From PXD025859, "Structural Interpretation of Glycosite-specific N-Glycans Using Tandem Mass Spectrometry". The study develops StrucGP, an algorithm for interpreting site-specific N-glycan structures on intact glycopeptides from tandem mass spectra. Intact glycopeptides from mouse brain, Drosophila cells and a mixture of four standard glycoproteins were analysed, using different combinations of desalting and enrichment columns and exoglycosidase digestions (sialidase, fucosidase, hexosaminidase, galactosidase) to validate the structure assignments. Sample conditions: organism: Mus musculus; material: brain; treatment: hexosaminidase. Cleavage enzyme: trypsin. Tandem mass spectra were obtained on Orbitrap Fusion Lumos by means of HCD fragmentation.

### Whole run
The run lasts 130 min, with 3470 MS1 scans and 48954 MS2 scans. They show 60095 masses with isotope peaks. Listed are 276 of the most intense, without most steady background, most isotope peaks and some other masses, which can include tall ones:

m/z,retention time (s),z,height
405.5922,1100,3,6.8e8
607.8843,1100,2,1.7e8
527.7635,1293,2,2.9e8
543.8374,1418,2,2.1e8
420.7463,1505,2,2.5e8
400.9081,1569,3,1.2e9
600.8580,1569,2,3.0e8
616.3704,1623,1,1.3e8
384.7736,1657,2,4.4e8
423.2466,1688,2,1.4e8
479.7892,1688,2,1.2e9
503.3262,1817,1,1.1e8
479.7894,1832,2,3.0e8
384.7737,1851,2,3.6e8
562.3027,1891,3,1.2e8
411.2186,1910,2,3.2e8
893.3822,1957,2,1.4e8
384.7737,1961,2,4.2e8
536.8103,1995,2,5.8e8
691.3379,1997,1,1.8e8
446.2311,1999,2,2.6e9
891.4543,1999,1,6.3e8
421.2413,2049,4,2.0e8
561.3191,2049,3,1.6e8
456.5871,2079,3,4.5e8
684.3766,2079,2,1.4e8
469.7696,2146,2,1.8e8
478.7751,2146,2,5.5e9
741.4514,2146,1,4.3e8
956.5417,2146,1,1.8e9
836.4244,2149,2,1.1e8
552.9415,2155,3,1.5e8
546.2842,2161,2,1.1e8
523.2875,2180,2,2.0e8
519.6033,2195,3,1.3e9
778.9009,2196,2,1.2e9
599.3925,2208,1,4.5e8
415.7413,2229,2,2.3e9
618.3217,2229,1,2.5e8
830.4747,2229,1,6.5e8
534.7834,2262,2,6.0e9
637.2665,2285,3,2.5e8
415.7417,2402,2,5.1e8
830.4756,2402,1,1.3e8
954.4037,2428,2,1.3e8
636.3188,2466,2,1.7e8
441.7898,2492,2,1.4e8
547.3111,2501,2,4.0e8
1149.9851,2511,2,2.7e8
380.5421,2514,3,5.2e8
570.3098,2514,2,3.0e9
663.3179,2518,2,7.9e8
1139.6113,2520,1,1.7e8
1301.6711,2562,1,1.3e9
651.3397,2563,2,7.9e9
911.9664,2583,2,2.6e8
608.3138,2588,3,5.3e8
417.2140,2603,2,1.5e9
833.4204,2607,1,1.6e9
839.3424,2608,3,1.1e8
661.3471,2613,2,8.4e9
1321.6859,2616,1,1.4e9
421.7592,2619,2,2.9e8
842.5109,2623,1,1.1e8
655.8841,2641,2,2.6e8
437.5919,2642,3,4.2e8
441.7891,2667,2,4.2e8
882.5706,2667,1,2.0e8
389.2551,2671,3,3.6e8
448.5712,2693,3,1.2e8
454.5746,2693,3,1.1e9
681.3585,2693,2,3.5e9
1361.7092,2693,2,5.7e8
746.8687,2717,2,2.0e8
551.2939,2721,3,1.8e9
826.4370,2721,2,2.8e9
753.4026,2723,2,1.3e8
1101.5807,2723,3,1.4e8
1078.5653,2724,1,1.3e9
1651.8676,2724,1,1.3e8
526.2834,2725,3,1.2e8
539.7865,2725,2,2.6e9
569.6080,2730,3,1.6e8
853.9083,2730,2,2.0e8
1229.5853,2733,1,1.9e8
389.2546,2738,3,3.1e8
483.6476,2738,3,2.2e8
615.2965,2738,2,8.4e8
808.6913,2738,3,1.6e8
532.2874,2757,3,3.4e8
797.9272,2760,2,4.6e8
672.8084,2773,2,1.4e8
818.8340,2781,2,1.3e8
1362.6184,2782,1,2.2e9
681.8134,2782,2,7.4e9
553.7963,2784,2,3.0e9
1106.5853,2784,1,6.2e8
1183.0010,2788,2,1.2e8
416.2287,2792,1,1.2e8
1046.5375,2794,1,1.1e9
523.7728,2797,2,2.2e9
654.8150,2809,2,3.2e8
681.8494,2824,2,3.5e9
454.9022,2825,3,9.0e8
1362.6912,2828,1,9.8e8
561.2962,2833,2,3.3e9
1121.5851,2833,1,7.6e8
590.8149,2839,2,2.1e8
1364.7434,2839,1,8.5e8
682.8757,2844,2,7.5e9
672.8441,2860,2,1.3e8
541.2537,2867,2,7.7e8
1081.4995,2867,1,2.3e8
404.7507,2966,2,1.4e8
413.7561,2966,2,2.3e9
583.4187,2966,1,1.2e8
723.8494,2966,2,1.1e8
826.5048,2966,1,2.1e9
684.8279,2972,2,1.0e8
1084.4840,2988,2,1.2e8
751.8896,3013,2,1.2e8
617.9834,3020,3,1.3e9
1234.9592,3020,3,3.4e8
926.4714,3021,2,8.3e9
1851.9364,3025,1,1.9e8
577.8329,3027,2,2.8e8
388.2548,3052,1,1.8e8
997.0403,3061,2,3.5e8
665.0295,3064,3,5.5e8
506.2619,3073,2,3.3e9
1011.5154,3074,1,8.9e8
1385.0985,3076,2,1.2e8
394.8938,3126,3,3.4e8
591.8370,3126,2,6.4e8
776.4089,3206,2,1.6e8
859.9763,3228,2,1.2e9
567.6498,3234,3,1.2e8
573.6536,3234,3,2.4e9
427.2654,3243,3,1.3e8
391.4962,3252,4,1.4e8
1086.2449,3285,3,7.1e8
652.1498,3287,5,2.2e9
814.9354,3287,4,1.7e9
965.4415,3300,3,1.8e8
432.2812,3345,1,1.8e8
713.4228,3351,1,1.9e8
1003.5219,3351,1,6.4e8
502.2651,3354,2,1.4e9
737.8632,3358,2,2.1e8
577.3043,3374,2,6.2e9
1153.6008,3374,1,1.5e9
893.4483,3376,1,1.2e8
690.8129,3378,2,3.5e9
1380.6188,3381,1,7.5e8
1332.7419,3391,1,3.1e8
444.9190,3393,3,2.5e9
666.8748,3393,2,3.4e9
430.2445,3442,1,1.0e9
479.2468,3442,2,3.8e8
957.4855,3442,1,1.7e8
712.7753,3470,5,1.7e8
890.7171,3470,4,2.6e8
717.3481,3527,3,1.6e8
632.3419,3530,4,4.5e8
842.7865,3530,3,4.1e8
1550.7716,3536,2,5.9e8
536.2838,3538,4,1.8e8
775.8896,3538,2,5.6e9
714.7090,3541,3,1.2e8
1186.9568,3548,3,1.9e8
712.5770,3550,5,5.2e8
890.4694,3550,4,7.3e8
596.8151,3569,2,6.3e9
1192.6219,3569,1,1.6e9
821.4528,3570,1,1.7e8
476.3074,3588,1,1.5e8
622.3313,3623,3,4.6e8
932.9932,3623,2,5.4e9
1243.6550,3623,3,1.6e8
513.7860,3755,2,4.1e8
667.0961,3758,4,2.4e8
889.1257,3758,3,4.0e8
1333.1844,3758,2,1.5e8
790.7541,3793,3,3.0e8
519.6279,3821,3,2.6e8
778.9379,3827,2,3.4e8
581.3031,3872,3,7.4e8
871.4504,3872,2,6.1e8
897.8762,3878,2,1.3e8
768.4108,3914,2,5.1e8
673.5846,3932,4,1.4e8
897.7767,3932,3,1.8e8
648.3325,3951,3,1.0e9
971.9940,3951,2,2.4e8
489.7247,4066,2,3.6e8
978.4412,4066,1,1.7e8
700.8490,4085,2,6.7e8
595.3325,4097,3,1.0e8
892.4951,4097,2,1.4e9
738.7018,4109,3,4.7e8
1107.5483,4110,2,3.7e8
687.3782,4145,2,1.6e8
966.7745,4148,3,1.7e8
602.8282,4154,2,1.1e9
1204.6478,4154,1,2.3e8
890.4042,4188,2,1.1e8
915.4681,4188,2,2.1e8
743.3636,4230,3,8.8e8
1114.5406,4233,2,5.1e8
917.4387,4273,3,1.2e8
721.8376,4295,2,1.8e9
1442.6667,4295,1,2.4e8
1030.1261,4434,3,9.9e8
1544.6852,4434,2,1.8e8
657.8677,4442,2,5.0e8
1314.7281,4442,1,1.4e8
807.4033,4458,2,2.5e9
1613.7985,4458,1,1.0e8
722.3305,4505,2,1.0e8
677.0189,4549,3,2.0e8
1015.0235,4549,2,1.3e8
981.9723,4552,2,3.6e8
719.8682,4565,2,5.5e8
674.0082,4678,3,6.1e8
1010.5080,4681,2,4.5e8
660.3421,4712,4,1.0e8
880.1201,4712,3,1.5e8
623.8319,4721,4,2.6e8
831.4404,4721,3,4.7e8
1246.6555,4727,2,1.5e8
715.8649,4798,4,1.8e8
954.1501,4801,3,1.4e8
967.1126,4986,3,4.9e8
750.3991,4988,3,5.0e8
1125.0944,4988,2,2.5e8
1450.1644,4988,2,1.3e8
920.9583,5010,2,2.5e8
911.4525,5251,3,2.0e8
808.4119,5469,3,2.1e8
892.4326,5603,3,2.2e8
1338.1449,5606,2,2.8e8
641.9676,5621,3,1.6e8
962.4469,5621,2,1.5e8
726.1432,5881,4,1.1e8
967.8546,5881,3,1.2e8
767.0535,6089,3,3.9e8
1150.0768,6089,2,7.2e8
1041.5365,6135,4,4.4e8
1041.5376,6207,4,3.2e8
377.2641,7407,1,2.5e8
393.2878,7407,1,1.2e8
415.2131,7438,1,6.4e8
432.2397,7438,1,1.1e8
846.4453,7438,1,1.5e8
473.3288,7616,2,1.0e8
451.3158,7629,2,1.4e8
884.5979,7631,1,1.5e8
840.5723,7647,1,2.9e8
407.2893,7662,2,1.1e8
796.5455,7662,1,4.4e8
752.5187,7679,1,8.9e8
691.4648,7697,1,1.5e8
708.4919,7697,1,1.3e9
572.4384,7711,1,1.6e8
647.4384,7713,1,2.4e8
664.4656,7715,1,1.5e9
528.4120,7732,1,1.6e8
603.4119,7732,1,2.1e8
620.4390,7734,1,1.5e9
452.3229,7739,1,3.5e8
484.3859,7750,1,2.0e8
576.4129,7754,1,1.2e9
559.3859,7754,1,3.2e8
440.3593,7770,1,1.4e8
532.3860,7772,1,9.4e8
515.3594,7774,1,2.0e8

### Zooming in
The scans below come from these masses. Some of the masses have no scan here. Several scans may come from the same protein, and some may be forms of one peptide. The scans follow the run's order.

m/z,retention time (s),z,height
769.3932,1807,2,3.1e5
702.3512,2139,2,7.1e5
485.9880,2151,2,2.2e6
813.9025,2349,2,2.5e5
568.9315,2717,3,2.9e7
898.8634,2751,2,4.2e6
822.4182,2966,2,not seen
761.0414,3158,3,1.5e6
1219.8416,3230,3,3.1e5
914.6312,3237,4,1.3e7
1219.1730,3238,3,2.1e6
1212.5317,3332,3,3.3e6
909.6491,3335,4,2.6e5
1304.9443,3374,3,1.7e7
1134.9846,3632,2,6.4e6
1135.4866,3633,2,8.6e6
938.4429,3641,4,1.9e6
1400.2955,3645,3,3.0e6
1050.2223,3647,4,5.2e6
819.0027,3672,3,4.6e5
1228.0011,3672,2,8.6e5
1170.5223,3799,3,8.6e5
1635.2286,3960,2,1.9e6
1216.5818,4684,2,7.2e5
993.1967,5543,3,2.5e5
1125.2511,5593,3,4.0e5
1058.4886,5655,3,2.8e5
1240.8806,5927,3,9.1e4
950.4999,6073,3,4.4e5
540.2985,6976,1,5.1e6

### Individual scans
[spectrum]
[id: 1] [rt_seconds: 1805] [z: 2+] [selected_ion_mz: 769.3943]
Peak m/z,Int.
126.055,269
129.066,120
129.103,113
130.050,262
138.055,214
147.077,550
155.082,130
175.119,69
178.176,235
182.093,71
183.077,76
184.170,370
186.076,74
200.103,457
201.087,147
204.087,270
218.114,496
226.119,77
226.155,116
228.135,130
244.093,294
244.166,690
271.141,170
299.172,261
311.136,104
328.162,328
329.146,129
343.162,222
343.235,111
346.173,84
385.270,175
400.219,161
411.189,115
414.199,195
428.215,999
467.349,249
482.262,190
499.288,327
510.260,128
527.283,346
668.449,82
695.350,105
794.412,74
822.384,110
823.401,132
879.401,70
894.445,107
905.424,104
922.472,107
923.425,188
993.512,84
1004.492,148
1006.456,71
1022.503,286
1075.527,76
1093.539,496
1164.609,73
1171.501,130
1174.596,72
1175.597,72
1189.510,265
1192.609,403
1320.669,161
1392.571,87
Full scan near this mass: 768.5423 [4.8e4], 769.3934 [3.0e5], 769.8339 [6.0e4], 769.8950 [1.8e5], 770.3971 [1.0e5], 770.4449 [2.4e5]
Leading candidate: GAAAQGQTHTVAVQAQ
Confidence: 99%
Source protein: Phosphatidylinositol 4-kinase type 2-alpha (Pi4k2a, Q2TBE6)
Fragment annotation: b2 at 129.066 | y1-NH3 at 130.050 | y1 at 147.077 | b3-H2O at 182.093 | b3 at 200.103 | y2-NH3 at 201.087 | y2 at 218.114 | internal-VQ at 228.135 | b4 at 271.141 | internal-AVQ at 299.172 | y3-H2O at 328.162 | y3-NH3 at 329.146 | y3 at 346.173 | y4-NH3 at 428.215 | b9 at 822.384 | b10-H2O at 905.424 | b11-H2O at 1004.492 | b11 at 1022.503 | b12-H2O at 1075.527 | b12 at 1093.539 | a13 at 1164.609 | b13-H2O at 1174.596 | b13-H2O isotope at 1175.597 | b13 at 1192.609 | b14 at 1320.669

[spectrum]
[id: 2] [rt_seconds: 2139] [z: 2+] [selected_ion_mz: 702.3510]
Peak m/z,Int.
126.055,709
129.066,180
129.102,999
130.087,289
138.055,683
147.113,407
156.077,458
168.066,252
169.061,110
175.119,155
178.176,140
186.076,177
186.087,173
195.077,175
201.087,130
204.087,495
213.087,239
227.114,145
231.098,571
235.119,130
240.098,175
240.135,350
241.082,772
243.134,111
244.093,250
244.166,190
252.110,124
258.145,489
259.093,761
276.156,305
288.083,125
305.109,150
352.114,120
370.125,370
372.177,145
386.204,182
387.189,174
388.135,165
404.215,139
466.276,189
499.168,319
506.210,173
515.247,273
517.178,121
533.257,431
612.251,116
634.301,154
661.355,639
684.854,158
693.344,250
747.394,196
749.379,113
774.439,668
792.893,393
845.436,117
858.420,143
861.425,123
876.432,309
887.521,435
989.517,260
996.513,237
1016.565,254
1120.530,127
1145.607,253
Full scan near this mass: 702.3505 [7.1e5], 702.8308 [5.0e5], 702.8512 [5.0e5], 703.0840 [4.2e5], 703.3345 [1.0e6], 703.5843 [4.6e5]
Leading candidate: EEEELLKEQEK
Confidence: 99%
Source protein: Protein piccolo (Pclo, Q9QYX7)
Fragment annotation: y1-H2O at 129.102 | y1-NH3 at 130.087 | y1 at 147.113 | a2 at 231.098 | b2-H2O at 241.082 | internal-EL at 243.134 | y2-H2O at 258.145 | b2 at 259.093 | y2 at 276.156 | b3-H2O at 370.125 | internal-EEL at 372.177 | y3-H2O at 386.204 | y3-NH3 at 387.189 | b3 at 388.135 | y3 at 404.215 | b4-H2O at 499.168 | y4-H2O at 515.247 | b4 at 517.178 | y4 at 533.257 | b5-H2O at 612.251 | y5 at 661.355 | parent-H2O^2+ at 693.344 | y6 at 774.439 | y7 at 887.521 | y8 at 1016.565 | y9 at 1145.607

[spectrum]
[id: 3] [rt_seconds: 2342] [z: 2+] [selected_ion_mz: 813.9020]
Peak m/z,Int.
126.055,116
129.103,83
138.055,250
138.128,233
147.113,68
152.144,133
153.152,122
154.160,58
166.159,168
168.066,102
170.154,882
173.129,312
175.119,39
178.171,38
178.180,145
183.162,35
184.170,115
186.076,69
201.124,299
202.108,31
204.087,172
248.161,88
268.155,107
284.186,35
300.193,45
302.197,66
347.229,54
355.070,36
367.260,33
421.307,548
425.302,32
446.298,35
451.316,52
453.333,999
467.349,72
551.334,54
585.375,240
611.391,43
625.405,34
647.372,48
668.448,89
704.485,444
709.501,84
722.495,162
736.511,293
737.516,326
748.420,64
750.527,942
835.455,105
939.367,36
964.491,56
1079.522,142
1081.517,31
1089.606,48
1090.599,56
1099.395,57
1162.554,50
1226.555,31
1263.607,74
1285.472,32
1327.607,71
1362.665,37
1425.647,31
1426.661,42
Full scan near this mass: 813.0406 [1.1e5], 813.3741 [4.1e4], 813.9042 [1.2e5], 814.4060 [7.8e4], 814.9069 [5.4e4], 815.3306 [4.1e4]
Leading candidate: TVVTM[Oxidation]DESTSNVVTK
Confidence: 99%
Source protein: Protein piccolo (Pclo, Q9QYX7)
Fragment annotation: y1-H2O at 129.103 | y1 at 147.113 | a2 at 173.129 | b2 at 201.124 | y2 at 248.161 | b3 at 300.193 | y3 at 347.229 | y4 at 446.298 | y6 at 647.372 | y7 at 748.420 | y8 at 835.455 | y9 at 964.491 | y10 at 1079.522 | y11-CH4SO at 1162.554 | y11 at 1226.555 | y12-CH4SO at 1263.607 | y12 at 1327.607

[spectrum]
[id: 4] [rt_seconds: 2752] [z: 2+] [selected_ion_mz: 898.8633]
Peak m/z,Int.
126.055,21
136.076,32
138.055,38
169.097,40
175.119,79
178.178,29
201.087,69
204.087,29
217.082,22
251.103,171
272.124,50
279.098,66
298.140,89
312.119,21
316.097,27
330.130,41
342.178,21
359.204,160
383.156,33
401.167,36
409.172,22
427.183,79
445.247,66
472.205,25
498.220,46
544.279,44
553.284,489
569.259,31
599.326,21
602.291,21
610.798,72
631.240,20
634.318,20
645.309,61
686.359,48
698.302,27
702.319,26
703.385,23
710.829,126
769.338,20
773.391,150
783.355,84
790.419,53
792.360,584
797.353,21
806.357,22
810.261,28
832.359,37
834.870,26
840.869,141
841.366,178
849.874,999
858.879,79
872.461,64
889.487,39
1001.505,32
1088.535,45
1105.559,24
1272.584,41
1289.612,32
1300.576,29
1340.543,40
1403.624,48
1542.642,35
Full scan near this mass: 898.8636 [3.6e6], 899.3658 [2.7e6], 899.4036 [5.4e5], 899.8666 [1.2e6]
Leading candidate: DYMS[Phospho]DSEVSSTRPSR
Confidence: 99%
Source protein: Protein piccolo (Pclo, Q9QYX7)
Fragment annotation: imm Y at 136.076 | y1 at 175.119 | internal-SE at 217.082 | a2 at 251.103 | b2 at 279.098 | y3-NH3 at 342.178 | y3 at 359.204 | y8^2+ at 445.247 | y10-H2O^2+ at 544.279 | y10^2+ at 553.284 | y5-NH3 at 599.326 | y11^2+ at 610.798 | y12-H3PO4^2+ at 645.309 | y6-NH3 at 686.359 | y6 at 703.385 | y13-H3PO4^2+ at 710.829 | y7-NH3 at 773.391 | y7 at 790.419 | y14-H3PO4^2+ at 792.360 | b7-H3PO4 at 810.261 | parent-H3PO4^2+ at 849.874 | y8-NH3 at 872.461 | y8 at 889.487 | y9-NH3 at 1001.505 | y10-NH3 at 1088.535 | y10 at 1105.559 | y12-H3PO4 at 1289.612 | b12-H3PO4 at 1340.543

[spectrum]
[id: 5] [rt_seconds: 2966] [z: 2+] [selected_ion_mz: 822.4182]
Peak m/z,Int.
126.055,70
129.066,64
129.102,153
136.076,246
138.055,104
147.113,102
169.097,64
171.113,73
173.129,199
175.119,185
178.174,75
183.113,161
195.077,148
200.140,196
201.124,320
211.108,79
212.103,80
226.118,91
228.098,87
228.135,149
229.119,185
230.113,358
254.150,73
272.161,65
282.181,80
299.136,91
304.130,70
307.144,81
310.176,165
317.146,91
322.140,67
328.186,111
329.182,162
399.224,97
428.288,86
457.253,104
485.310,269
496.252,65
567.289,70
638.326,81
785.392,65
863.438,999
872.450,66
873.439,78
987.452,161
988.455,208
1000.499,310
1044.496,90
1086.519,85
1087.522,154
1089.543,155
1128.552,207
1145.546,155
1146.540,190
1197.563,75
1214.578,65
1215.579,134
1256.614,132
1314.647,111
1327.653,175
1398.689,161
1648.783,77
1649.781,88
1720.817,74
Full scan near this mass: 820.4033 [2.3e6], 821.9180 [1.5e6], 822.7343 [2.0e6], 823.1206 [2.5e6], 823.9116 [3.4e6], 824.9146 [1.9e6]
Leading candidate: Q[Deamidated]VVAVTGDGTNDGPALK with an M+1 precursor
Confidence: 90%
Source protein: Plasma membrane calcium-transporting ATPase 2 (Atp2b2, Q9R0K7) (or a close relative)
Fragment annotation: y1-H2O at 129.102 | y1 at 147.113 | a2 at 201.124 | b2-H2O at 211.108 | b2 at 229.119 | b3-H2O at 310.176 | b3 at 328.186 | b4 at 399.224 | y4 at 428.288 | y5 at 485.310 | y9 at 872.450 | y11 at 1044.496 | y12 at 1145.546 | y12 isotope at 1146.540

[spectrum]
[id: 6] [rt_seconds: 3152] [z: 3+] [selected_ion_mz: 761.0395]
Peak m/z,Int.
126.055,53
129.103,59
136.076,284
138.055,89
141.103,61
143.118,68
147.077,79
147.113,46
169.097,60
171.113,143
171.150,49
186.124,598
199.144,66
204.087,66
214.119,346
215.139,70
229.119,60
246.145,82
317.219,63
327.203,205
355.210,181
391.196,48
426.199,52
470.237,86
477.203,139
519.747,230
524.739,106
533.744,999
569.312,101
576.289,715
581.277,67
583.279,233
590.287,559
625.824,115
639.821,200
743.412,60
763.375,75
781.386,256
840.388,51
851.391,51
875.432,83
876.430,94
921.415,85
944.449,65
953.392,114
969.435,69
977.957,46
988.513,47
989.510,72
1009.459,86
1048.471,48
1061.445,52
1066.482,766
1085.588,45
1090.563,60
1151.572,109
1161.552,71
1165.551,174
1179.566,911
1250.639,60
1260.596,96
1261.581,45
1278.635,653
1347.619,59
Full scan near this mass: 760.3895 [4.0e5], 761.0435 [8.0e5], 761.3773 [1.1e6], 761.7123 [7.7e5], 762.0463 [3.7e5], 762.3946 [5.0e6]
Leading candidate: NVIIWGNHSSTQYPDVN[Deamidated]HAK
Confidence: 99%
Source protein: Malate dehydrogenase, cytoplasmic (Mdh1, P14152)
Fragment annotation: y1-H2O at 129.103 | imm Y at 136.076 | y1 at 147.113 | a2 at 186.124 | b2 at 214.119 | b3 at 327.203 | y3 at 355.210 | y7^2+ at 391.196 | y4 at 470.237 | y7-H2O at 763.375 | y7 at 781.386 | y16^2+ at 921.415 | y8 at 944.449 | y17^2+ at 977.957 | y11 at 1260.596 | y12 at 1347.619

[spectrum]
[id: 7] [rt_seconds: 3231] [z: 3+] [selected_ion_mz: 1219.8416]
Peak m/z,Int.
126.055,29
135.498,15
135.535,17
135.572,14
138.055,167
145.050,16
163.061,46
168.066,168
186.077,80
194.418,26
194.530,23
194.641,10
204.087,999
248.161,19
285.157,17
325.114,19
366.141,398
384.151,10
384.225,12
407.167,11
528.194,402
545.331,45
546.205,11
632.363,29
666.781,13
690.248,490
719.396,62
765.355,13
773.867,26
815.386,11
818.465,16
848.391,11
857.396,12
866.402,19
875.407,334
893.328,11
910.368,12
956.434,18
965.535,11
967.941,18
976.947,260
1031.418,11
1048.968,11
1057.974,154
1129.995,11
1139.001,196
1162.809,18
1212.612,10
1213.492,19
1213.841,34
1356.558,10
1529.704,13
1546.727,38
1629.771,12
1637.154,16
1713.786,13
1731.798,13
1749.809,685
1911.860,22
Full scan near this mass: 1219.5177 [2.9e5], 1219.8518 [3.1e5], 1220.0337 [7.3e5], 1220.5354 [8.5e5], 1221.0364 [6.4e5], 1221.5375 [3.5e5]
Leading candidate: AVNVSEESEWTENSFQGGQ[Deamidated]EDGGDDKETHGEC[Carbamidomethyl]K with an M+1 precursor
Confidence: 50%
Source protein: Protein phosphatase 1E (Ppm1e, Q80TL0), if the peptide is right
Fragment annotation: b3 at 285.157 | b4 at 384.225 | y12^2+ at 666.781 | y17^2+ at 910.368 | y31^3+ at 1162.809 | parent-H2O^3+ at 1213.492 | parent-NH3^3+ at 1213.841 | y24^2+ at 1356.558 | y29^2+ at 1637.154

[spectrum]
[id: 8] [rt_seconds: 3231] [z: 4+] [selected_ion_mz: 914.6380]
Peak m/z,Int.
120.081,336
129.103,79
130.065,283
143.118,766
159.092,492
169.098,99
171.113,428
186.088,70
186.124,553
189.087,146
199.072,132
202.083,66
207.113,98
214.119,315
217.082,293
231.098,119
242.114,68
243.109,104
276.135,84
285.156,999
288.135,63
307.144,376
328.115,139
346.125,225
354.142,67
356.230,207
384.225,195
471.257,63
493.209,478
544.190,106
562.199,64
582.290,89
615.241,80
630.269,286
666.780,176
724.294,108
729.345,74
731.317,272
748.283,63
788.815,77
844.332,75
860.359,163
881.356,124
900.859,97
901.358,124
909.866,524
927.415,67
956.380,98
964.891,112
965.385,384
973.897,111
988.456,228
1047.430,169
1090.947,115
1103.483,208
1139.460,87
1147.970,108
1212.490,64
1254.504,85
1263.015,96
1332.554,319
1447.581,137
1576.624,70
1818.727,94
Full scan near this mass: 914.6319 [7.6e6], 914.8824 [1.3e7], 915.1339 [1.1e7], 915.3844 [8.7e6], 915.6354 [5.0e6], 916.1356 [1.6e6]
Leading candidate: AVNVSEESEWTENSFQGGQEDGGDDKETHGEC[Carbamidomethyl]K
Confidence: 99%
Source protein: Protein phosphatase 1E (Ppm1e, Q80TL0)
Fragment annotation: imm F at 120.081 | y1-H2O at 129.103 | a2 at 143.118 | imm W at 159.092 | b2 at 171.113 | internal-QG at 186.088 | internal-VN-CO at 186.124 | internal-SE-CO at 189.087 | internal-SE-H2O at 199.072 | internal-NS at 202.083 | internal-VN at 214.119 | internal-SE at 217.082 | internal-TE at 231.098 | internal-QGG at 243.109 | internal-FQ at 276.135 | b3 at 285.156 | internal-WT at 288.135 | y2 at 307.144 | internal-SEE-H2O at 328.115 | internal-SEE at 346.125 | a4 at 356.230 | b4 at 384.225 | b5 at 471.257 | y4 at 493.209 | b6-H2O at 582.290 | y5 at 630.269 | y12^2+ at 666.780 | y13^2+ at 724.294 | b7 at 729.345 | y6 at 731.317 | y14^2+ at 788.815 | y15-NH3^2+ at 844.332 | y7 at 860.359 | y16^2+ at 881.356 | y17-H2O^2+ at 900.859 | y17-NH3^2+ at 901.358 | y17^2+ at 909.866 | b9-H2O at 927.415 | y18-H2O^2+ at 964.891 | y18-NH3^2+ at 965.385 | y18^2+ at 973.897 | y8 at 988.456 | y19^2+ at 1047.430 | y20^2+ at 1090.947 | y9 at 1103.483 | y21-NH3^2+ at 1139.460 | y21^2+ at 1147.970 | y22^2+ at 1212.490 | y23-NH3^2+ at 1254.504 | y23^2+ at 1263.015 | y12 at 1332.554 | y13 at 1447.581 | y14 at 1576.624 | y17 at 1818.727

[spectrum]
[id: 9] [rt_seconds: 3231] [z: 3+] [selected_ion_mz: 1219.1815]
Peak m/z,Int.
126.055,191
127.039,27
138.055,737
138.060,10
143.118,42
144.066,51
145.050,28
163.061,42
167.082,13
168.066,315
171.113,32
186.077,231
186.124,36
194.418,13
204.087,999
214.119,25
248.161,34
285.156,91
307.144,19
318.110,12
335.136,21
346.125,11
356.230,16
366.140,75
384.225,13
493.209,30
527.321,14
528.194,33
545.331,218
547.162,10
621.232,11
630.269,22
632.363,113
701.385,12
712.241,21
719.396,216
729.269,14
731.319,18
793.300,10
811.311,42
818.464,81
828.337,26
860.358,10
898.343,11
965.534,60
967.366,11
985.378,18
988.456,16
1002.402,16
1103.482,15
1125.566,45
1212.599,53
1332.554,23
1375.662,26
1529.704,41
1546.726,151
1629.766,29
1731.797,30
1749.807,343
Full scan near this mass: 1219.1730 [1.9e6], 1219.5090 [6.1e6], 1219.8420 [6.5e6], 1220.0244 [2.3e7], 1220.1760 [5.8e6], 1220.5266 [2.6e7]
The same neutral mass as scan 8, at another charge and at about the same time. The peaks in common include scan 8's y2, y4, y5, y6, y7, y8, y9 and y12.
Leading candidate: AVNVSEESEWTENSFQGGQEDGGDDKETHGEC[Carbamidomethyl]K
Confidence: 90%
Source protein: Protein phosphatase 1E (Ppm1e, Q80TL0)
Fragment annotation: a2 at 143.118 | b2 at 171.113 | b3 at 285.156 | y2 at 307.144 | a4 at 356.230 | b4 at 384.225 | y4 at 493.209 | y5 at 630.269 | y6 at 731.319 | y7 at 860.358 | y8 at 988.456 | y9 at 1103.482 | y12 at 1332.554

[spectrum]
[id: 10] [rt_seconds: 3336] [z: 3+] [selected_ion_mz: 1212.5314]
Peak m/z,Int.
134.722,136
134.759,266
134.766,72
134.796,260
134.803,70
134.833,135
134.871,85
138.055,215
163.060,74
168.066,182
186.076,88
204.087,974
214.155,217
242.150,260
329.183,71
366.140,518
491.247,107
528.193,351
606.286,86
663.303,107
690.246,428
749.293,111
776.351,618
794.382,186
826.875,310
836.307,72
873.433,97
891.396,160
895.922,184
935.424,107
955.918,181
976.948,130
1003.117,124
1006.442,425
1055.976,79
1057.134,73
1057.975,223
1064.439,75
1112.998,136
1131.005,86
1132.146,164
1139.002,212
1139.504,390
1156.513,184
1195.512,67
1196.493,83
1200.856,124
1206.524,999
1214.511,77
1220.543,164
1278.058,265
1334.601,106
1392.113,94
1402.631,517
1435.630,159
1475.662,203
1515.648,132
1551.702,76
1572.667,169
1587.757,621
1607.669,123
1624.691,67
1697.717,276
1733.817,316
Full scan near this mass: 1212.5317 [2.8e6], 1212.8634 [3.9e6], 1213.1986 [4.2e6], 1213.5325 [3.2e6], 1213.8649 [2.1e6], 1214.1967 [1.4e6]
Leading candidate: QISYNC[Carbamidomethyl]SDLDQSNVTEETPEGEEHPVADTENK
Confidence: 99%
Source protein: SERPINE1 mRNA-binding protein 1 (Serbp1, Q9CY58)
Fragment annotation: a2 at 214.155 | b2 at 242.150 | b3 at 329.183 | y4 at 491.247 | b5 at 606.286 | y12^2+ at 663.303 | b6-NH3 at 749.293 | y14^2+ at 776.351 | y15^2+ at 826.875 | y8 at 873.433 | y16^2+ at 891.396 | y17^2+ at 955.918 | y18^2+ at 1006.442 | y19^2+ at 1055.976 | b9-NH3 at 1064.439 | y20^2+ at 1112.998 | y30^3+ at 1132.146 | y21^2+ at 1156.513 | b10 at 1196.493 | parent-H2O^3+ at 1206.524 | y22^2+ at 1220.543 | y23^2+ at 1278.058 | y24^2+ at 1334.601 | y25^2+ at 1392.113 | y26^2+ at 1435.630 | b27^2+ at 1515.648 | y14 at 1551.702 | y28^2+ at 1572.667 | b14-NH3 at 1607.669 | b14 at 1624.691 | y30^2+ at 1697.717

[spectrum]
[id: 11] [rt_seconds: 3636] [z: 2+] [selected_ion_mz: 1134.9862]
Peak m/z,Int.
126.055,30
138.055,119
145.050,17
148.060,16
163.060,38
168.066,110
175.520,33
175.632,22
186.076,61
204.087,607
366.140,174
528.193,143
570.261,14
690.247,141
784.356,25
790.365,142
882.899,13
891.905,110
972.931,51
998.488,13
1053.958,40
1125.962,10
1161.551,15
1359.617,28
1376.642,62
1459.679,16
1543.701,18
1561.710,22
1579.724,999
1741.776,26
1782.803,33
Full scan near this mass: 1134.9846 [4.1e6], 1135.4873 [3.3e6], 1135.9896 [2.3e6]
Leading candidate: TN[Glycan:HexNAc2Hex3]YTIDVYEMK
Confidence: 90%
Source protein: Glutamate receptor 3 (Gria3, Q9Z2W9)
Fragment annotation: HexNAc fragment oxonium at 138.055 | HexNAc-2H2O oxonium at 168.066 | HexNAc-H2O oxonium at 186.076 | HexNAc oxonium at 204.087 | HexHexNAc oxonium at 366.140 | Hex2HexNAc oxonium at 528.193 | y4 at 570.261 | y6 at 784.356 | b7-NH3 at 790.365 | Y2^2+ at 891.905 | Y3^2+ at 972.931 | y8 at 998.488 | Y4^2+ at 1053.958 | y9 at 1161.551 | Y0 at 1376.642 | Y1 at 1579.724 | Y2 at 1782.803

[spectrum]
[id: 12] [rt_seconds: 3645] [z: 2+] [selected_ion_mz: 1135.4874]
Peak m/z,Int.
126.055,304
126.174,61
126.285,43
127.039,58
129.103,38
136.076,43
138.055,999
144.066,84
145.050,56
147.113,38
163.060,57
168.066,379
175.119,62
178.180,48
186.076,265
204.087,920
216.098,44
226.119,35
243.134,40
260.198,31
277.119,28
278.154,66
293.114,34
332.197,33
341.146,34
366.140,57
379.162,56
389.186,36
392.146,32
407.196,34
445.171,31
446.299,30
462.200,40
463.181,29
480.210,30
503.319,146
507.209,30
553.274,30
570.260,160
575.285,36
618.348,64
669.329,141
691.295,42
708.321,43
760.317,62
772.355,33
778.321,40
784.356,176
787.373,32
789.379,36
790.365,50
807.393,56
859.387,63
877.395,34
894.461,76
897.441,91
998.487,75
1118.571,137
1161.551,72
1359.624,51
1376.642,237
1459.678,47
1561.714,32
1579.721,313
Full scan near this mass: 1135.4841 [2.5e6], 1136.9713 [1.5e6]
Leading candidate: TN[Glycan:HexNAc2Hex3]YTIDVYEMK with an M+1 precursor
Confidence: 90%
Source protein: Glutamate receptor 3 (Gria3, Q9Z2W9)
Fragment annotation: y1-H2O at 129.103 | imm Y at 136.076 | HexNAc fragment oxonium at 138.055 | HexNAc fragment oxonium at 144.066 | y1 at 147.113 | HexNAc-2H2O oxonium at 168.066 | HexNAc-H2O oxonium at 186.076 | HexNAc oxonium at 204.087 | b2 at 216.098 | y2 at 278.154 | internal-YE at 293.114 | HexHexNAc oxonium at 366.140 | b3 at 379.162 | y3-H2O at 389.186 | y3 at 407.196 | b4-H2O at 462.200 | b4-NH3 at 463.181 | b4 at 480.210 | internal-DVYE at 507.209 | y4 at 570.260 | b5-H2O at 575.285 | y5 at 669.329 | b6-NH3 at 691.295 | b6 at 708.321 | y6 at 784.356 | b7-H2O at 789.379 | b7-NH3 at 790.365 | b7 at 807.393 | y7 at 897.441 | y8 at 998.487 | y9 at 1161.551 | Y0 at 1376.642 | Y1 at 1579.721

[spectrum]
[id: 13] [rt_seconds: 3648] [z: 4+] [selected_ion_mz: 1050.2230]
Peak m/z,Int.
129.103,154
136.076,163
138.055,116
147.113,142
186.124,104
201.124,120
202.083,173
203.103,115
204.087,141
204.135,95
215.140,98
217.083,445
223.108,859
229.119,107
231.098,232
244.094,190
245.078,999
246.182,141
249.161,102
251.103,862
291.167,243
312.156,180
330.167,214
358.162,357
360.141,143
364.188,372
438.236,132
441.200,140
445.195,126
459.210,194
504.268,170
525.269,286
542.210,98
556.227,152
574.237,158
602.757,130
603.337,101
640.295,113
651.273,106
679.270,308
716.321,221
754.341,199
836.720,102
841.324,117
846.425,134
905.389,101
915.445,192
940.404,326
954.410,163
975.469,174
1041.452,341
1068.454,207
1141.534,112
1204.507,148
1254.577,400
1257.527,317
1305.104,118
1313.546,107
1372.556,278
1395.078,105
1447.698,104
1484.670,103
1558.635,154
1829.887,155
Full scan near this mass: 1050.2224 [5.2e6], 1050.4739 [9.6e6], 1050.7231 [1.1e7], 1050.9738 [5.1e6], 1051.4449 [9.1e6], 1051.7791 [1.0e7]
Leading candidate: DELTDLDQSNVTEETPEGEEHPVADTENKENEVEEVK
Confidence: 90%
Source protein: a variant or close relative of SERPINE1 mRNA-binding protein 1 (Serbp1, Q9CY58)
Fragment annotation: y1-H2O at 129.103 | y1 at 147.113 | a2 at 217.083 | b2 at 245.078 | y2 at 246.182 | a3 at 330.167 | b3 at 358.162 | internal-TEE at 360.141 | b4-H2O at 441.200 | internal-TDLD at 445.195 | b4 at 459.210 | y4 at 504.268 | internal-PEGEE at 542.210 | b5-H2O at 556.227 | b5 at 574.237 | y5 at 603.337 | internal-PEGEEH at 679.270 | y22^3+ at 836.720 | y7 at 846.425 | y16^2+ at 915.445 | y8 at 975.469 | y20^2+ at 1141.534 | y22^2+ at 1254.577 | y23^2+ at 1305.104 | y12 at 1447.698 | y26^2+ at 1484.670 | y16 at 1829.887

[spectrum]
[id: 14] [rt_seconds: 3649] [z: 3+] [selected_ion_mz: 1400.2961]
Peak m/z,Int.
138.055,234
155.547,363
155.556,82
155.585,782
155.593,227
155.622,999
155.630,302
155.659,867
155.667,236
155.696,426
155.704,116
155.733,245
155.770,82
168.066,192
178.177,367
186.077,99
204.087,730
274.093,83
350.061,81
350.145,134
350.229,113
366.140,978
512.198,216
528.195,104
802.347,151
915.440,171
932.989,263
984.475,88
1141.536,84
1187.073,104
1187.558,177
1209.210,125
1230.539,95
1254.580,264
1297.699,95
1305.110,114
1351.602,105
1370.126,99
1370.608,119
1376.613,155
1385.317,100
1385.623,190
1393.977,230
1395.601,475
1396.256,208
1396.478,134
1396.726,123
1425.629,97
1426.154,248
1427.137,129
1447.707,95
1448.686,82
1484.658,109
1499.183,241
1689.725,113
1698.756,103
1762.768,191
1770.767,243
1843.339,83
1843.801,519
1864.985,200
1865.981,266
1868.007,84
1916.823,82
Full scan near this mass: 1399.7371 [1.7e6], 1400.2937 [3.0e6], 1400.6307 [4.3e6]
Leading candidate: DELTDLDQSNVTEETPEGEEHPVADTENKENEVEEVK with an M+1 precursor
Confidence: 60%
Source protein: a variant or close relative of SERPINE1 mRNA-binding protein 1 (Serbp1, Q9CY58), if the peptide is right
Fragment annotation: b7 at 802.347 | y16^2+ at 915.440 | y20^2+ at 1141.536 | b11 at 1230.539 | y22^2+ at 1254.580 | y23^2+ at 1305.110 | parent-H2O^3+ at 1393.977 | y25-NH3^2+ at 1425.629 | y12 at 1447.707 | y26^2+ at 1484.658 | y30-H2O^2+ at 1689.725 | y30^2+ at 1698.756 | b16-NH3 at 1770.767 | b17 at 1916.823

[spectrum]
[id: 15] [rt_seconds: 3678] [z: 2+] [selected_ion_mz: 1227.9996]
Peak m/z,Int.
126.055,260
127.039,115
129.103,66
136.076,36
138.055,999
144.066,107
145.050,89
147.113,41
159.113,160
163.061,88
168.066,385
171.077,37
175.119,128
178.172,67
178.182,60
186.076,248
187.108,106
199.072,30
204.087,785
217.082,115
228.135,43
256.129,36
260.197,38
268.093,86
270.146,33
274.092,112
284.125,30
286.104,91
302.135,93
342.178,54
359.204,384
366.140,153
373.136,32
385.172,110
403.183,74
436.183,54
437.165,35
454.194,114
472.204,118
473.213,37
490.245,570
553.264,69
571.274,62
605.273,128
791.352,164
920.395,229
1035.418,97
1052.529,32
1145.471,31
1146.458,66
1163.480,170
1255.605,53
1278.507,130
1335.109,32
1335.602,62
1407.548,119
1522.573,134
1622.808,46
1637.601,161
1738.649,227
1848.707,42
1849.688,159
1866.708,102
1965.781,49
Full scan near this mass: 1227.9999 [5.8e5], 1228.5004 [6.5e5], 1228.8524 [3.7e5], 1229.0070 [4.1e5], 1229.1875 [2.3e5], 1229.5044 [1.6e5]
Leading candidate: SVDTSVQTDDEDQDEWDMPSR
Confidence: 99%
Source protein: Protein piccolo (Pclo, Q9QYX7)
Fragment annotation: a2 at 159.113 | y1 at 175.119 | b2 at 187.108 | internal-DT-H2O at 199.072 | internal-DT at 217.082 | internal-VQ at 228.135 | b3-H2O at 284.125 | b3 at 302.135 | y3-NH3 at 342.178 | y3 at 359.204 | internal-EDQ at 373.136 | b4-H2O at 385.172 | b4 at 403.183 | b5-H2O at 472.204 | y4-NH3 at 473.213 | y4 at 490.245 | b6-H2O at 571.274 | y5 at 605.273 | y6 at 791.352 | y7 at 920.395 | y8 at 1035.418 | y9-H2O at 1145.471 | y9-NH3 at 1146.458 | y9 at 1163.480 | y10 at 1278.507 | y11 at 1407.548 | y12 at 1522.573 | y13 at 1637.601 | y14 at 1738.649 | y15-H2O at 1848.707 | y15-NH3 at 1849.688 | y15 at 1866.708

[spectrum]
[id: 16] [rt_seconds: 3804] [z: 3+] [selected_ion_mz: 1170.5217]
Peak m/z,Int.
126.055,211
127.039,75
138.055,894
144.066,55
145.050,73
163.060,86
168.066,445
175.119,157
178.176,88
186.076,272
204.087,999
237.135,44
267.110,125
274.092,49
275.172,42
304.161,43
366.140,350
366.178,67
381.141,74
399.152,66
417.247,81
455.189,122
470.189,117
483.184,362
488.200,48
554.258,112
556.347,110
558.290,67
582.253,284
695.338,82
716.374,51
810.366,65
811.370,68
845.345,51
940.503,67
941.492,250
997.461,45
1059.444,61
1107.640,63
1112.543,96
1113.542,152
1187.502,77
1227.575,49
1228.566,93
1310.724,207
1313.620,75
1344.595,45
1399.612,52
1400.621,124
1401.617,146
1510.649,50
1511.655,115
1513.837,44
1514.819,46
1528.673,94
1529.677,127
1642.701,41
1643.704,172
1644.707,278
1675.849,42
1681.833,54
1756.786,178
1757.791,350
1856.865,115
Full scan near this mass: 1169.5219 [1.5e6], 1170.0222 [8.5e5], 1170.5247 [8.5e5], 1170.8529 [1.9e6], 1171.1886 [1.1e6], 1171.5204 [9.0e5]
Leading candidate: REESPMDVDQPSPSAQDTQSIVISDGT[Phospho]PQGEK with an M+1 precursor
Confidence: 25%
Alternatives: REESPMDVDQPSPSAQDTQSIVIS[Phospho]DGTPQGEK with an M+1 precursor (confidence 20%); REESPMDVDQPS[Phospho]PSAQDTQSIVISDGTPQGEK with an M+1 precursor (confidence 10%)
Too few site-determining ions to place the modification firmly.
Source protein: E3 ubiquitin-protein ligase HUWE1 (Huwe1, Q7TMY8), if the peptide is right
Fragment annotation (best match): y5 at 558.290 | b5-NH3 at 582.253 | y15-H2O^2+ at 811.370 | b7 at 845.345 | b9 at 1059.444 | y11-H3PO4 at 1112.543 | y11-H3PO4 isotope at 1113.542 | b10 at 1187.502

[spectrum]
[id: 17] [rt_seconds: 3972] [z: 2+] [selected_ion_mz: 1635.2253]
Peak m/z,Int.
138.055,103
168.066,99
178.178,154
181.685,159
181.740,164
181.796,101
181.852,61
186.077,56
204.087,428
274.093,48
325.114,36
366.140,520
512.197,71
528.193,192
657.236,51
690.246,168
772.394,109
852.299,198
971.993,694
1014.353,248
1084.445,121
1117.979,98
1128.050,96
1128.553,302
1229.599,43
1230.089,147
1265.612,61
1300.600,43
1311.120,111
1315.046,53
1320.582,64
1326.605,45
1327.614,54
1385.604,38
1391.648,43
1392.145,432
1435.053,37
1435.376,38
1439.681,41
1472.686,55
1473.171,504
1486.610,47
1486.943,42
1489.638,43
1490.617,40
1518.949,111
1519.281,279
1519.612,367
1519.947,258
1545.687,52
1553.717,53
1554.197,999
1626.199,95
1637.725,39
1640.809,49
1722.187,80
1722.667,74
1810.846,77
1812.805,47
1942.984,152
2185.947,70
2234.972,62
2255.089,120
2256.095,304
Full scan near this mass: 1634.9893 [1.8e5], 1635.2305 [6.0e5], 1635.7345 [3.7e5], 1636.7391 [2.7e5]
Leading candidate: GEAGGEEPEEVPEEGLDEDVEQGDPSGDLQR with an M+1 precursor
Confidence: 30%
Alternatives: GEAGGEEPEEVPEEGLDEDVEQ[Deamidated]GDPSGDLQR (confidence 25%); WSAEASGKPSPSDPGSGTATMMNSSSRGSSPTR with an M+1 precursor (confidence 15%)
Source protein: Immunoglobulin superfamily containing leucine-rich repeat protein 2 (Islr2, Q5RKR3), if the peptide is right
Fragment annotation (best match): y7 at 772.394 | b11 at 1084.445 | y12 at 1300.600 | parent-NH3^2+ at 1626.199 | y17-NH3 at 1812.805

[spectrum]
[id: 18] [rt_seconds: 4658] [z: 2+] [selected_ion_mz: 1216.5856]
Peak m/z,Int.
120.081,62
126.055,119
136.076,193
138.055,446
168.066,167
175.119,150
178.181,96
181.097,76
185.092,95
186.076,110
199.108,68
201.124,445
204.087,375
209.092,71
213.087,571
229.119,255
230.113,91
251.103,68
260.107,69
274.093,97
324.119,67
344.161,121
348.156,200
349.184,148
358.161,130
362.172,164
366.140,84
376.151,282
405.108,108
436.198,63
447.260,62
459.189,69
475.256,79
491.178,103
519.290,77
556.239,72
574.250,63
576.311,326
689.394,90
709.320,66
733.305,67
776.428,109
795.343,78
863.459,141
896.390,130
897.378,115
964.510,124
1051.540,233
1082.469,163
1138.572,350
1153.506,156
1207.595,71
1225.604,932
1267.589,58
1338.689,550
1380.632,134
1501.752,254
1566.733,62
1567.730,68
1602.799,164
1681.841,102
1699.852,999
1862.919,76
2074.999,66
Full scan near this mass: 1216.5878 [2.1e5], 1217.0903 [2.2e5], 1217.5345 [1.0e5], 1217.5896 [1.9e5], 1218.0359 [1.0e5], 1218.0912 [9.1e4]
Leading candidate: DLEPDYPTYLSSSTSSIGGISSR
Confidence: 99%
Source protein: Protein piccolo (Pclo, Q9QYX7)
Fragment annotation: imm Y at 136.076 | y1 at 175.119 | internal-PT-H2O at 181.097 | internal-PD-CO at 185.092 | internal-PT at 199.108 | a2 at 201.124 | internal-PD at 213.087 | b2 at 229.119 | internal-YPT-H2O at 344.161 | y3 at 349.184 | b3 at 358.161 | internal-YPT at 362.172 | internal-PDY at 376.151 | internal-PTYL at 475.256 | y5 at 519.290 | internal-PDYPT at 574.250 | y6 at 576.311 | y7 at 689.394 | b6 at 733.305 | y8 at 776.428 | y9 at 863.459 | y10 at 964.510 | y11 at 1051.540 | y12 at 1138.572 | y13 at 1225.604 | y14 at 1338.689 | y15 at 1501.752 | y16 at 1602.799 | y17-H2O at 1681.841 | y17 at 1699.852 | y18 at 1862.919 | y20 at 2074.999

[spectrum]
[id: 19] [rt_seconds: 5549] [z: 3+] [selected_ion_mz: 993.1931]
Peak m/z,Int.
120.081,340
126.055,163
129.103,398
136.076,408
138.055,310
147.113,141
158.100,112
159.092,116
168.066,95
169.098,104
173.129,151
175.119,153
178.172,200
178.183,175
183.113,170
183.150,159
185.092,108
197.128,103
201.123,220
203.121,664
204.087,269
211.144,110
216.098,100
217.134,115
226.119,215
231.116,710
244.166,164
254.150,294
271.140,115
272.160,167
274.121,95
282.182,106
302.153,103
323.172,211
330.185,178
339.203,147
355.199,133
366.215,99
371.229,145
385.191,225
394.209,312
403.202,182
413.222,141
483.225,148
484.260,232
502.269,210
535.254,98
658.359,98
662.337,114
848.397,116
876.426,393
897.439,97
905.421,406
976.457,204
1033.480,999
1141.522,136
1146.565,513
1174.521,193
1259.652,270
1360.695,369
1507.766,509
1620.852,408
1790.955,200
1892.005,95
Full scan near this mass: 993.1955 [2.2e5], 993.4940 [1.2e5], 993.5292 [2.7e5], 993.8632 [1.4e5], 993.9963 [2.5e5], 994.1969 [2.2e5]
Leading candidate: MVVTAVGVNSQTGIIFTLLGAGGEEEEKK
Confidence: 99%
Source protein: Plasma membrane calcium-transporting ATPase 2 (Atp2b2, Q9R0K7) (or a close relative)
Fragment annotation: imm F at 120.081 | y1-H2O at 129.103 | y1 at 147.113 | internal-VT-CO at 173.129 | internal-VT-H2O at 183.113 | internal-VT at 201.123 | a2 at 203.121 | internal-SQ at 216.098 | b2 at 231.116 | internal-VTA-H2O at 254.150 | internal-GVN at 271.140 | internal-VTA at 272.160 | b3 at 330.185 | internal-VVTA at 371.229 | b4-H2O at 413.222 | b5-H2O at 484.260 | b5 at 502.269 | b7 at 658.359 | y5 at 662.337 | y7 at 848.397 | y8 at 905.421 | y9 at 976.457 | y10 at 1033.480 | y11 at 1146.565 | y12 at 1259.652 | y13 at 1360.695 | y14 at 1507.766 | y15 at 1620.852 | y17 at 1790.955 | y18 at 1892.005

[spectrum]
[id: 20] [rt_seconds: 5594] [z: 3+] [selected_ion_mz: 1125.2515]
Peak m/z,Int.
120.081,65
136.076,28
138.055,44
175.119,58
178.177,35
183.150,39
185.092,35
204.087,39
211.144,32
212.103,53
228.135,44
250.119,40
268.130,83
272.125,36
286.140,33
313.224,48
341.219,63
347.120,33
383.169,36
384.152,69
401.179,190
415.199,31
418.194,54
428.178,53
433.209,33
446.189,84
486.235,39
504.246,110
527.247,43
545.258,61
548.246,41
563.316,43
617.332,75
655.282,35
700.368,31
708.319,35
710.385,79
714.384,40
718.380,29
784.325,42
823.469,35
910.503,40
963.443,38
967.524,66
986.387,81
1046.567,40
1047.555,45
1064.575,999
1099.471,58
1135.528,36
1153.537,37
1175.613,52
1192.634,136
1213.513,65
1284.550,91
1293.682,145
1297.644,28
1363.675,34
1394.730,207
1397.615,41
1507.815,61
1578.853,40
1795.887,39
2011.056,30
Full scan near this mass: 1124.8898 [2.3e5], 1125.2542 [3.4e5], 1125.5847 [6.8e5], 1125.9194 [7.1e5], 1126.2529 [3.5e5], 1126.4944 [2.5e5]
Leading candidate: SSN[Deamidated]GVVYSSVATPIPSTFAITTQPGSIFSTTVR
Confidence: 95%
Source protein: Protein piccolo (Pclo, Q9QYX7)
Fragment annotation: imm F at 120.081 | imm Y at 136.076 | y1 at 175.119 | internal-PI-CO at 183.150 | internal-PS at 185.092 | internal-PI at 211.144 | internal-PST-H2O at 268.130 | internal-N[Deamidated]GV at 272.125 | internal-PST at 286.140 | b4 at 347.120 | a5 at 418.194 | b5-H2O at 428.178 | internal-PSTF at 433.209 | b5 at 446.189 | internal-PSTFA at 504.246 | b6-H2O at 527.247 | b6 at 545.258 | y5 at 563.316 | internal-PSTFAI at 617.332 | b7 at 708.319 | y6 at 710.385 | y7 at 823.469 | y8 at 910.503 | b10-H2O at 963.443 | y9 at 967.524 | y10-H2O at 1046.567 | y10-NH3 at 1047.555 | y10 at 1064.575 | b12-H2O at 1135.528 | b12 at 1153.537 | y11-NH3 at 1175.613 | y11 at 1192.634 | y12 at 1293.682 | b14 at 1363.675 | y13 at 1394.730 | y14 at 1507.815 | y15 at 1578.853 | b18 at 1795.887 | y19 at 2011.056

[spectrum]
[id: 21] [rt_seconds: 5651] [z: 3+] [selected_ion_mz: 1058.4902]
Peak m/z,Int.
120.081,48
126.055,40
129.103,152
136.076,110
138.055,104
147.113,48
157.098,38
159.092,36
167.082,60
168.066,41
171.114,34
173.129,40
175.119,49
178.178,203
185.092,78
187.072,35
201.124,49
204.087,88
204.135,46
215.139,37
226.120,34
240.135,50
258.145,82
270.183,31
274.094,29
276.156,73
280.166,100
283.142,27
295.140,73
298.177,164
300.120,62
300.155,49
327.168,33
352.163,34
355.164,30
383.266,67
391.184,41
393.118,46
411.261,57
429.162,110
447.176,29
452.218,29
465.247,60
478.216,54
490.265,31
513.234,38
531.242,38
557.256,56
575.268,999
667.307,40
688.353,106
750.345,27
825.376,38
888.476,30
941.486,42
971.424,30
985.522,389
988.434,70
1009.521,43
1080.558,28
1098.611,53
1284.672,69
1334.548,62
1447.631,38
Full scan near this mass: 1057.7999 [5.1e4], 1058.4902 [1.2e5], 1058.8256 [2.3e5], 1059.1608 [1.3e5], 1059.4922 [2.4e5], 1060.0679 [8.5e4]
Leading candidate: S[Phospho]PQGLSDTGYSSDGISGSLGEIPSLIPSDEK
Confidence: 90%
Source protein: Protein piccolo (Pclo, Q9QYX7)
Fragment annotation: y1-H2O at 129.103 | imm Y at 136.076 | y1 at 147.113 | internal-PS-CO at 157.098 | b2-H3PO4 at 167.082 | internal-GL at 171.114 | internal-LS-CO at 173.129 | internal-PS at 185.092 | internal-GE at 187.072 | internal-LS at 201.124 | internal-PQ at 226.120 | y2-H2O at 258.145 | y2 at 276.156 | internal-IPS-H2O at 280.166 | internal-PQG at 283.142 | b3-H3PO4 at 295.140 | internal-IPS at 298.177 | internal-PSD at 300.120 | internal-LGE at 300.155 | b4-H3PO4 at 352.163 | y3 at 391.184 | b3 at 393.118 | internal-IPSL at 411.261 | internal-PSDE at 429.162 | b5-H3PO4 at 465.247 | y4 at 478.216 | y5-H2O at 557.256 | y5 at 575.268 | b7-H3PO4 at 667.307 | y6 at 688.353 | b9-H3PO4 at 825.376 | y8 at 888.476 | y9 at 985.522 | b10-H3PO4 at 988.434 | y10 at 1098.611 | y12 at 1284.672 | b14-H3PO4 at 1334.548 | b15-H3PO4 at 1447.631

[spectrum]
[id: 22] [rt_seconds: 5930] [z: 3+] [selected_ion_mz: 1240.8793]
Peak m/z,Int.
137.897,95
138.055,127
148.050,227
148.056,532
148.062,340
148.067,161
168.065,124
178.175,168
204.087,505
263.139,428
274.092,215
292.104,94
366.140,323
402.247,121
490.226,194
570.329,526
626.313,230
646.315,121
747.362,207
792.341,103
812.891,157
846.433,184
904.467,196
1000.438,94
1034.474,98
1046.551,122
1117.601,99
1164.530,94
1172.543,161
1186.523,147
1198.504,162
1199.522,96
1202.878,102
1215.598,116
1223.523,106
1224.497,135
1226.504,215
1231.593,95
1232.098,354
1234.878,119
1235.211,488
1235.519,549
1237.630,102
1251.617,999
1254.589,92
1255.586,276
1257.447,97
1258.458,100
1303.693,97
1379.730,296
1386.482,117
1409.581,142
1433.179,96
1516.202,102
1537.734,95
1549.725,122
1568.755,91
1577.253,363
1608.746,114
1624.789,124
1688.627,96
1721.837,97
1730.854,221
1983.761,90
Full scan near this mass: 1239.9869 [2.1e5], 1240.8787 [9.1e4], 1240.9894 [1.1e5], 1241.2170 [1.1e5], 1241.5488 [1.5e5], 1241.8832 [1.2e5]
Leading candidate: S[Phospho]DGDTDSVSTMVVHDVEEISGTQPSYGGGTMVVQR
Confidence: 25%
Alternatives: SDGDTDS[Phospho]VSTMVVHDVEEISGTQPSYGGGTMVVQR (confidence 15%); SDGDTDSVS[Phospho]TMVVHDVEEISGTQPSYGGGTMVVQR (confidence 5%); SDGDT[Phospho]DSVSTMVVHDVEEISGTQPSYGGGTMVVQR (confidence 5%)
Too few site-determining ions to place the modification firmly.
Source protein: Misshapen-like kinase 1 (Mink1, Q9JM52), if the peptide is right
Fragment annotation (best match): y3 at 402.247 | y12^2+ at 626.313 | y16^2+ at 812.891 | y9 at 904.467 | b23-H3PO4^2+ at 1186.523 | b23-H2O^2+ at 1226.504 | parent-H2O^3+ at 1234.878 | parent-NH3^3+ at 1235.211 | b23^2+ at 1235.519 | y12 at 1251.617 | b12-H2O at 1257.447 | b12-H2O isotope at 1258.458 | y15 at 1537.734 | y16 at 1624.789 | b18 at 1983.761

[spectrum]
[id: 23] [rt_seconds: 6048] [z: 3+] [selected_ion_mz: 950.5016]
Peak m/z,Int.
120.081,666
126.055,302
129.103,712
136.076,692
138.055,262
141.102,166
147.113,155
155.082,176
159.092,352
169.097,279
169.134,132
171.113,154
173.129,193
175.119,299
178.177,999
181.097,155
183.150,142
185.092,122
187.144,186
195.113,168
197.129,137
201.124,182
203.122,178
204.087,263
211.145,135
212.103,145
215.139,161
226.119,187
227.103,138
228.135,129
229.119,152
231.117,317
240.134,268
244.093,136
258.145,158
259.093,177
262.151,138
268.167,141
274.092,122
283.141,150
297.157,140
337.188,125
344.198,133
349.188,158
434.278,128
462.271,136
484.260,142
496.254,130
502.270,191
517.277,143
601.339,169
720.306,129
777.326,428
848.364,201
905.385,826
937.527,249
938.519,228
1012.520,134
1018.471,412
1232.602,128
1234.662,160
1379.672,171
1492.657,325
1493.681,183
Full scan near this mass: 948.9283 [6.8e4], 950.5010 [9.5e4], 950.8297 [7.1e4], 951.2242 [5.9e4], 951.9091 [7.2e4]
Against scan 19, this peptide measures about 128.07 Da lighter. The peaks in common include that scan's b2, b5 and y1. Moved by the same mass: scan 19's y7 to 720.306 (y6 here), y9 to 848.364 (y8 here), y10 to 905.385 (y9 here), y11 to 1018.471 (y10 here), y13 to 1232.602 (y12 here).
Leading candidate: MVVTAVGVNSQTGIIFTLLGAGGEEEEK
Confidence: 90%
Source protein: Plasma membrane calcium-transporting ATPase 2 (Atp2b2, Q9R0K7) (or a close relative)
Fragment annotation: imm F at 120.081 | y1-H2O at 129.103 | y1 at 147.113 | a2 at 203.122 | internal-AVG at 228.135 | b2 at 231.117 | internal-GGE at 244.093 | y2-H2O at 258.145 | b5-H2O at 484.260 | b5 at 502.270 | b6 at 601.339 | y6 at 720.306 | y7 at 777.326 | y8 at 848.364 | y9 at 905.385 | y10 at 1018.471 | y12 at 1232.602 | y13 at 1379.672

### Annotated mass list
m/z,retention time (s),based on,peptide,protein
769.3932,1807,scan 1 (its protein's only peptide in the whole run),GAAAQGQTHTVAVQAQ,Pi4k2a (rests on one peptide)
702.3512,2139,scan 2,EEEELLKEQEK,Pclo
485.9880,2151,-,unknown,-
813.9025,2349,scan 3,TVVTM[Oxidation]DESTSNVVTK,Pclo
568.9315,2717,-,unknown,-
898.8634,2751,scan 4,DYMS[Phospho]DSEVSSTRPSR,Pclo
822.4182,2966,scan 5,Q[Deamidated]VVAVTGDGTNDGPALK with an M+1 precursor,Atp2b2 (or a close relative)
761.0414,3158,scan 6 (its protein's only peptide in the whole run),NVIIWGNHSSTQYPDVN[Deamidated]HAK,Mdh1 (rests on one peptide)
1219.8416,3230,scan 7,AVNVSEESEWTENSFQGGQ[Deamidated]EDGGDDKETHGEC[Carbamidomethyl]K with an M+1 precursor (only a guess),"Ppm1e, if the peptide is right"
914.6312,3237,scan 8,AVNVSEESEWTENSFQGGQEDGGDDKETHGEC[Carbamidomethyl]K,Ppm1e
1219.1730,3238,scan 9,AVNVSEESEWTENSFQGGQEDGGDDKETHGEC[Carbamidomethyl]K,Ppm1e
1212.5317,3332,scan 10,QISYNC[Carbamidomethyl]SDLDQSNVTEETPEGEEHPVADTENK,Serbp1
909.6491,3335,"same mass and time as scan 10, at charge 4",QISYNC[Carbamidomethyl]SDLDQSNVTEETPEGEEHPVADTENK,Serbp1
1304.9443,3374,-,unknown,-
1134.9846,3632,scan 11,TN[Glycan:HexNAc2Hex3]YTIDVYEMK,Gria3
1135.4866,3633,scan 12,TN[Glycan:HexNAc2Hex3]YTIDVYEMK with an M+1 precursor,Gria3
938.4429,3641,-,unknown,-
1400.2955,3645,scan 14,DELTDLDQSNVTEETPEGEEHPVADTENKENEVEEVK with an M+1 precursor (uncertain),"a variant or close relative of Serbp1, if the peptide is right"
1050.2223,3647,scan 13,DELTDLDQSNVTEETPEGEEHPVADTENKENEVEEVK,a variant or close relative of Serbp1
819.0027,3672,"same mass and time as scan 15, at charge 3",SVDTSVQTDDEDQDEWDMPSR,Pclo
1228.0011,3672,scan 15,SVDTSVQTDDEDQDEWDMPSR,Pclo
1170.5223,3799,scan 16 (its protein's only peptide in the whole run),REESPMDVDQPSPSAQDTQSIVISDGT[Phospho]PQGEK with an M+1 precursor (only a guess),"Huwe1, if the peptide is right (rests on one peptide)"
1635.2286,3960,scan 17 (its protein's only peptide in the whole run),GEAGGEEPEEVPEEGLDEDVEQGDPSGDLQR with an M+1 precursor (only a guess),"Islr2, if the peptide is right (rests on one peptide)"
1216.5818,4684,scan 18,DLEPDYPTYLSSSTSSIGGISSR,Pclo
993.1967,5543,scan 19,MVVTAVGVNSQTGIIFTLLGAGGEEEEKK,Atp2b2 (or a close relative)
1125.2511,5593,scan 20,SSN[Deamidated]GVVYSSVATPIPSTFAITTQPGSIFSTTVR,Pclo
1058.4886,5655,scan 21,S[Phospho]PQGLSDTGYSSDGISGSLGEIPSLIPSDEK,Pclo
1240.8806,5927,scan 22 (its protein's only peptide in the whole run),S[Phospho]DGDTDSVSTMVVHDVEEISGTQPSYGGGTMVVQR (only a guess),"Mink1, if the peptide is right (rests on one peptide)"
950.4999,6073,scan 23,MVVTAVGVNSQTGIIFTLLGAGGEEEEK,Atp2b2 (or a close relative)
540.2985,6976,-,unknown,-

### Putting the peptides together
- Scans 2, 3, 4, 15, 18, 20 and 21: 7 peptides of Protein piccolo (Pclo, Q9QYX7). These scans cover residues 1292-1322, 1716-1726, 2836-2850, 3013-3045, 3396-3416, 3760-3774 and 4139-4161 of its 5068 residues.
- Scans 5, 19 and 23: 3 peptides of Plasma membrane calcium-transporting ATPase 2 (Atp2b2, Q9R0K7). These scans cover residues 271-299 and 768-784 of its 1198 residues. Each could also come from a close relative.
- Scans 10 and 13: 2 peptides of SERPINE1 mRNA-binding protein 1 (Serbp1, Q9CY58) or of its close relatives. Scan 14 may belong here too.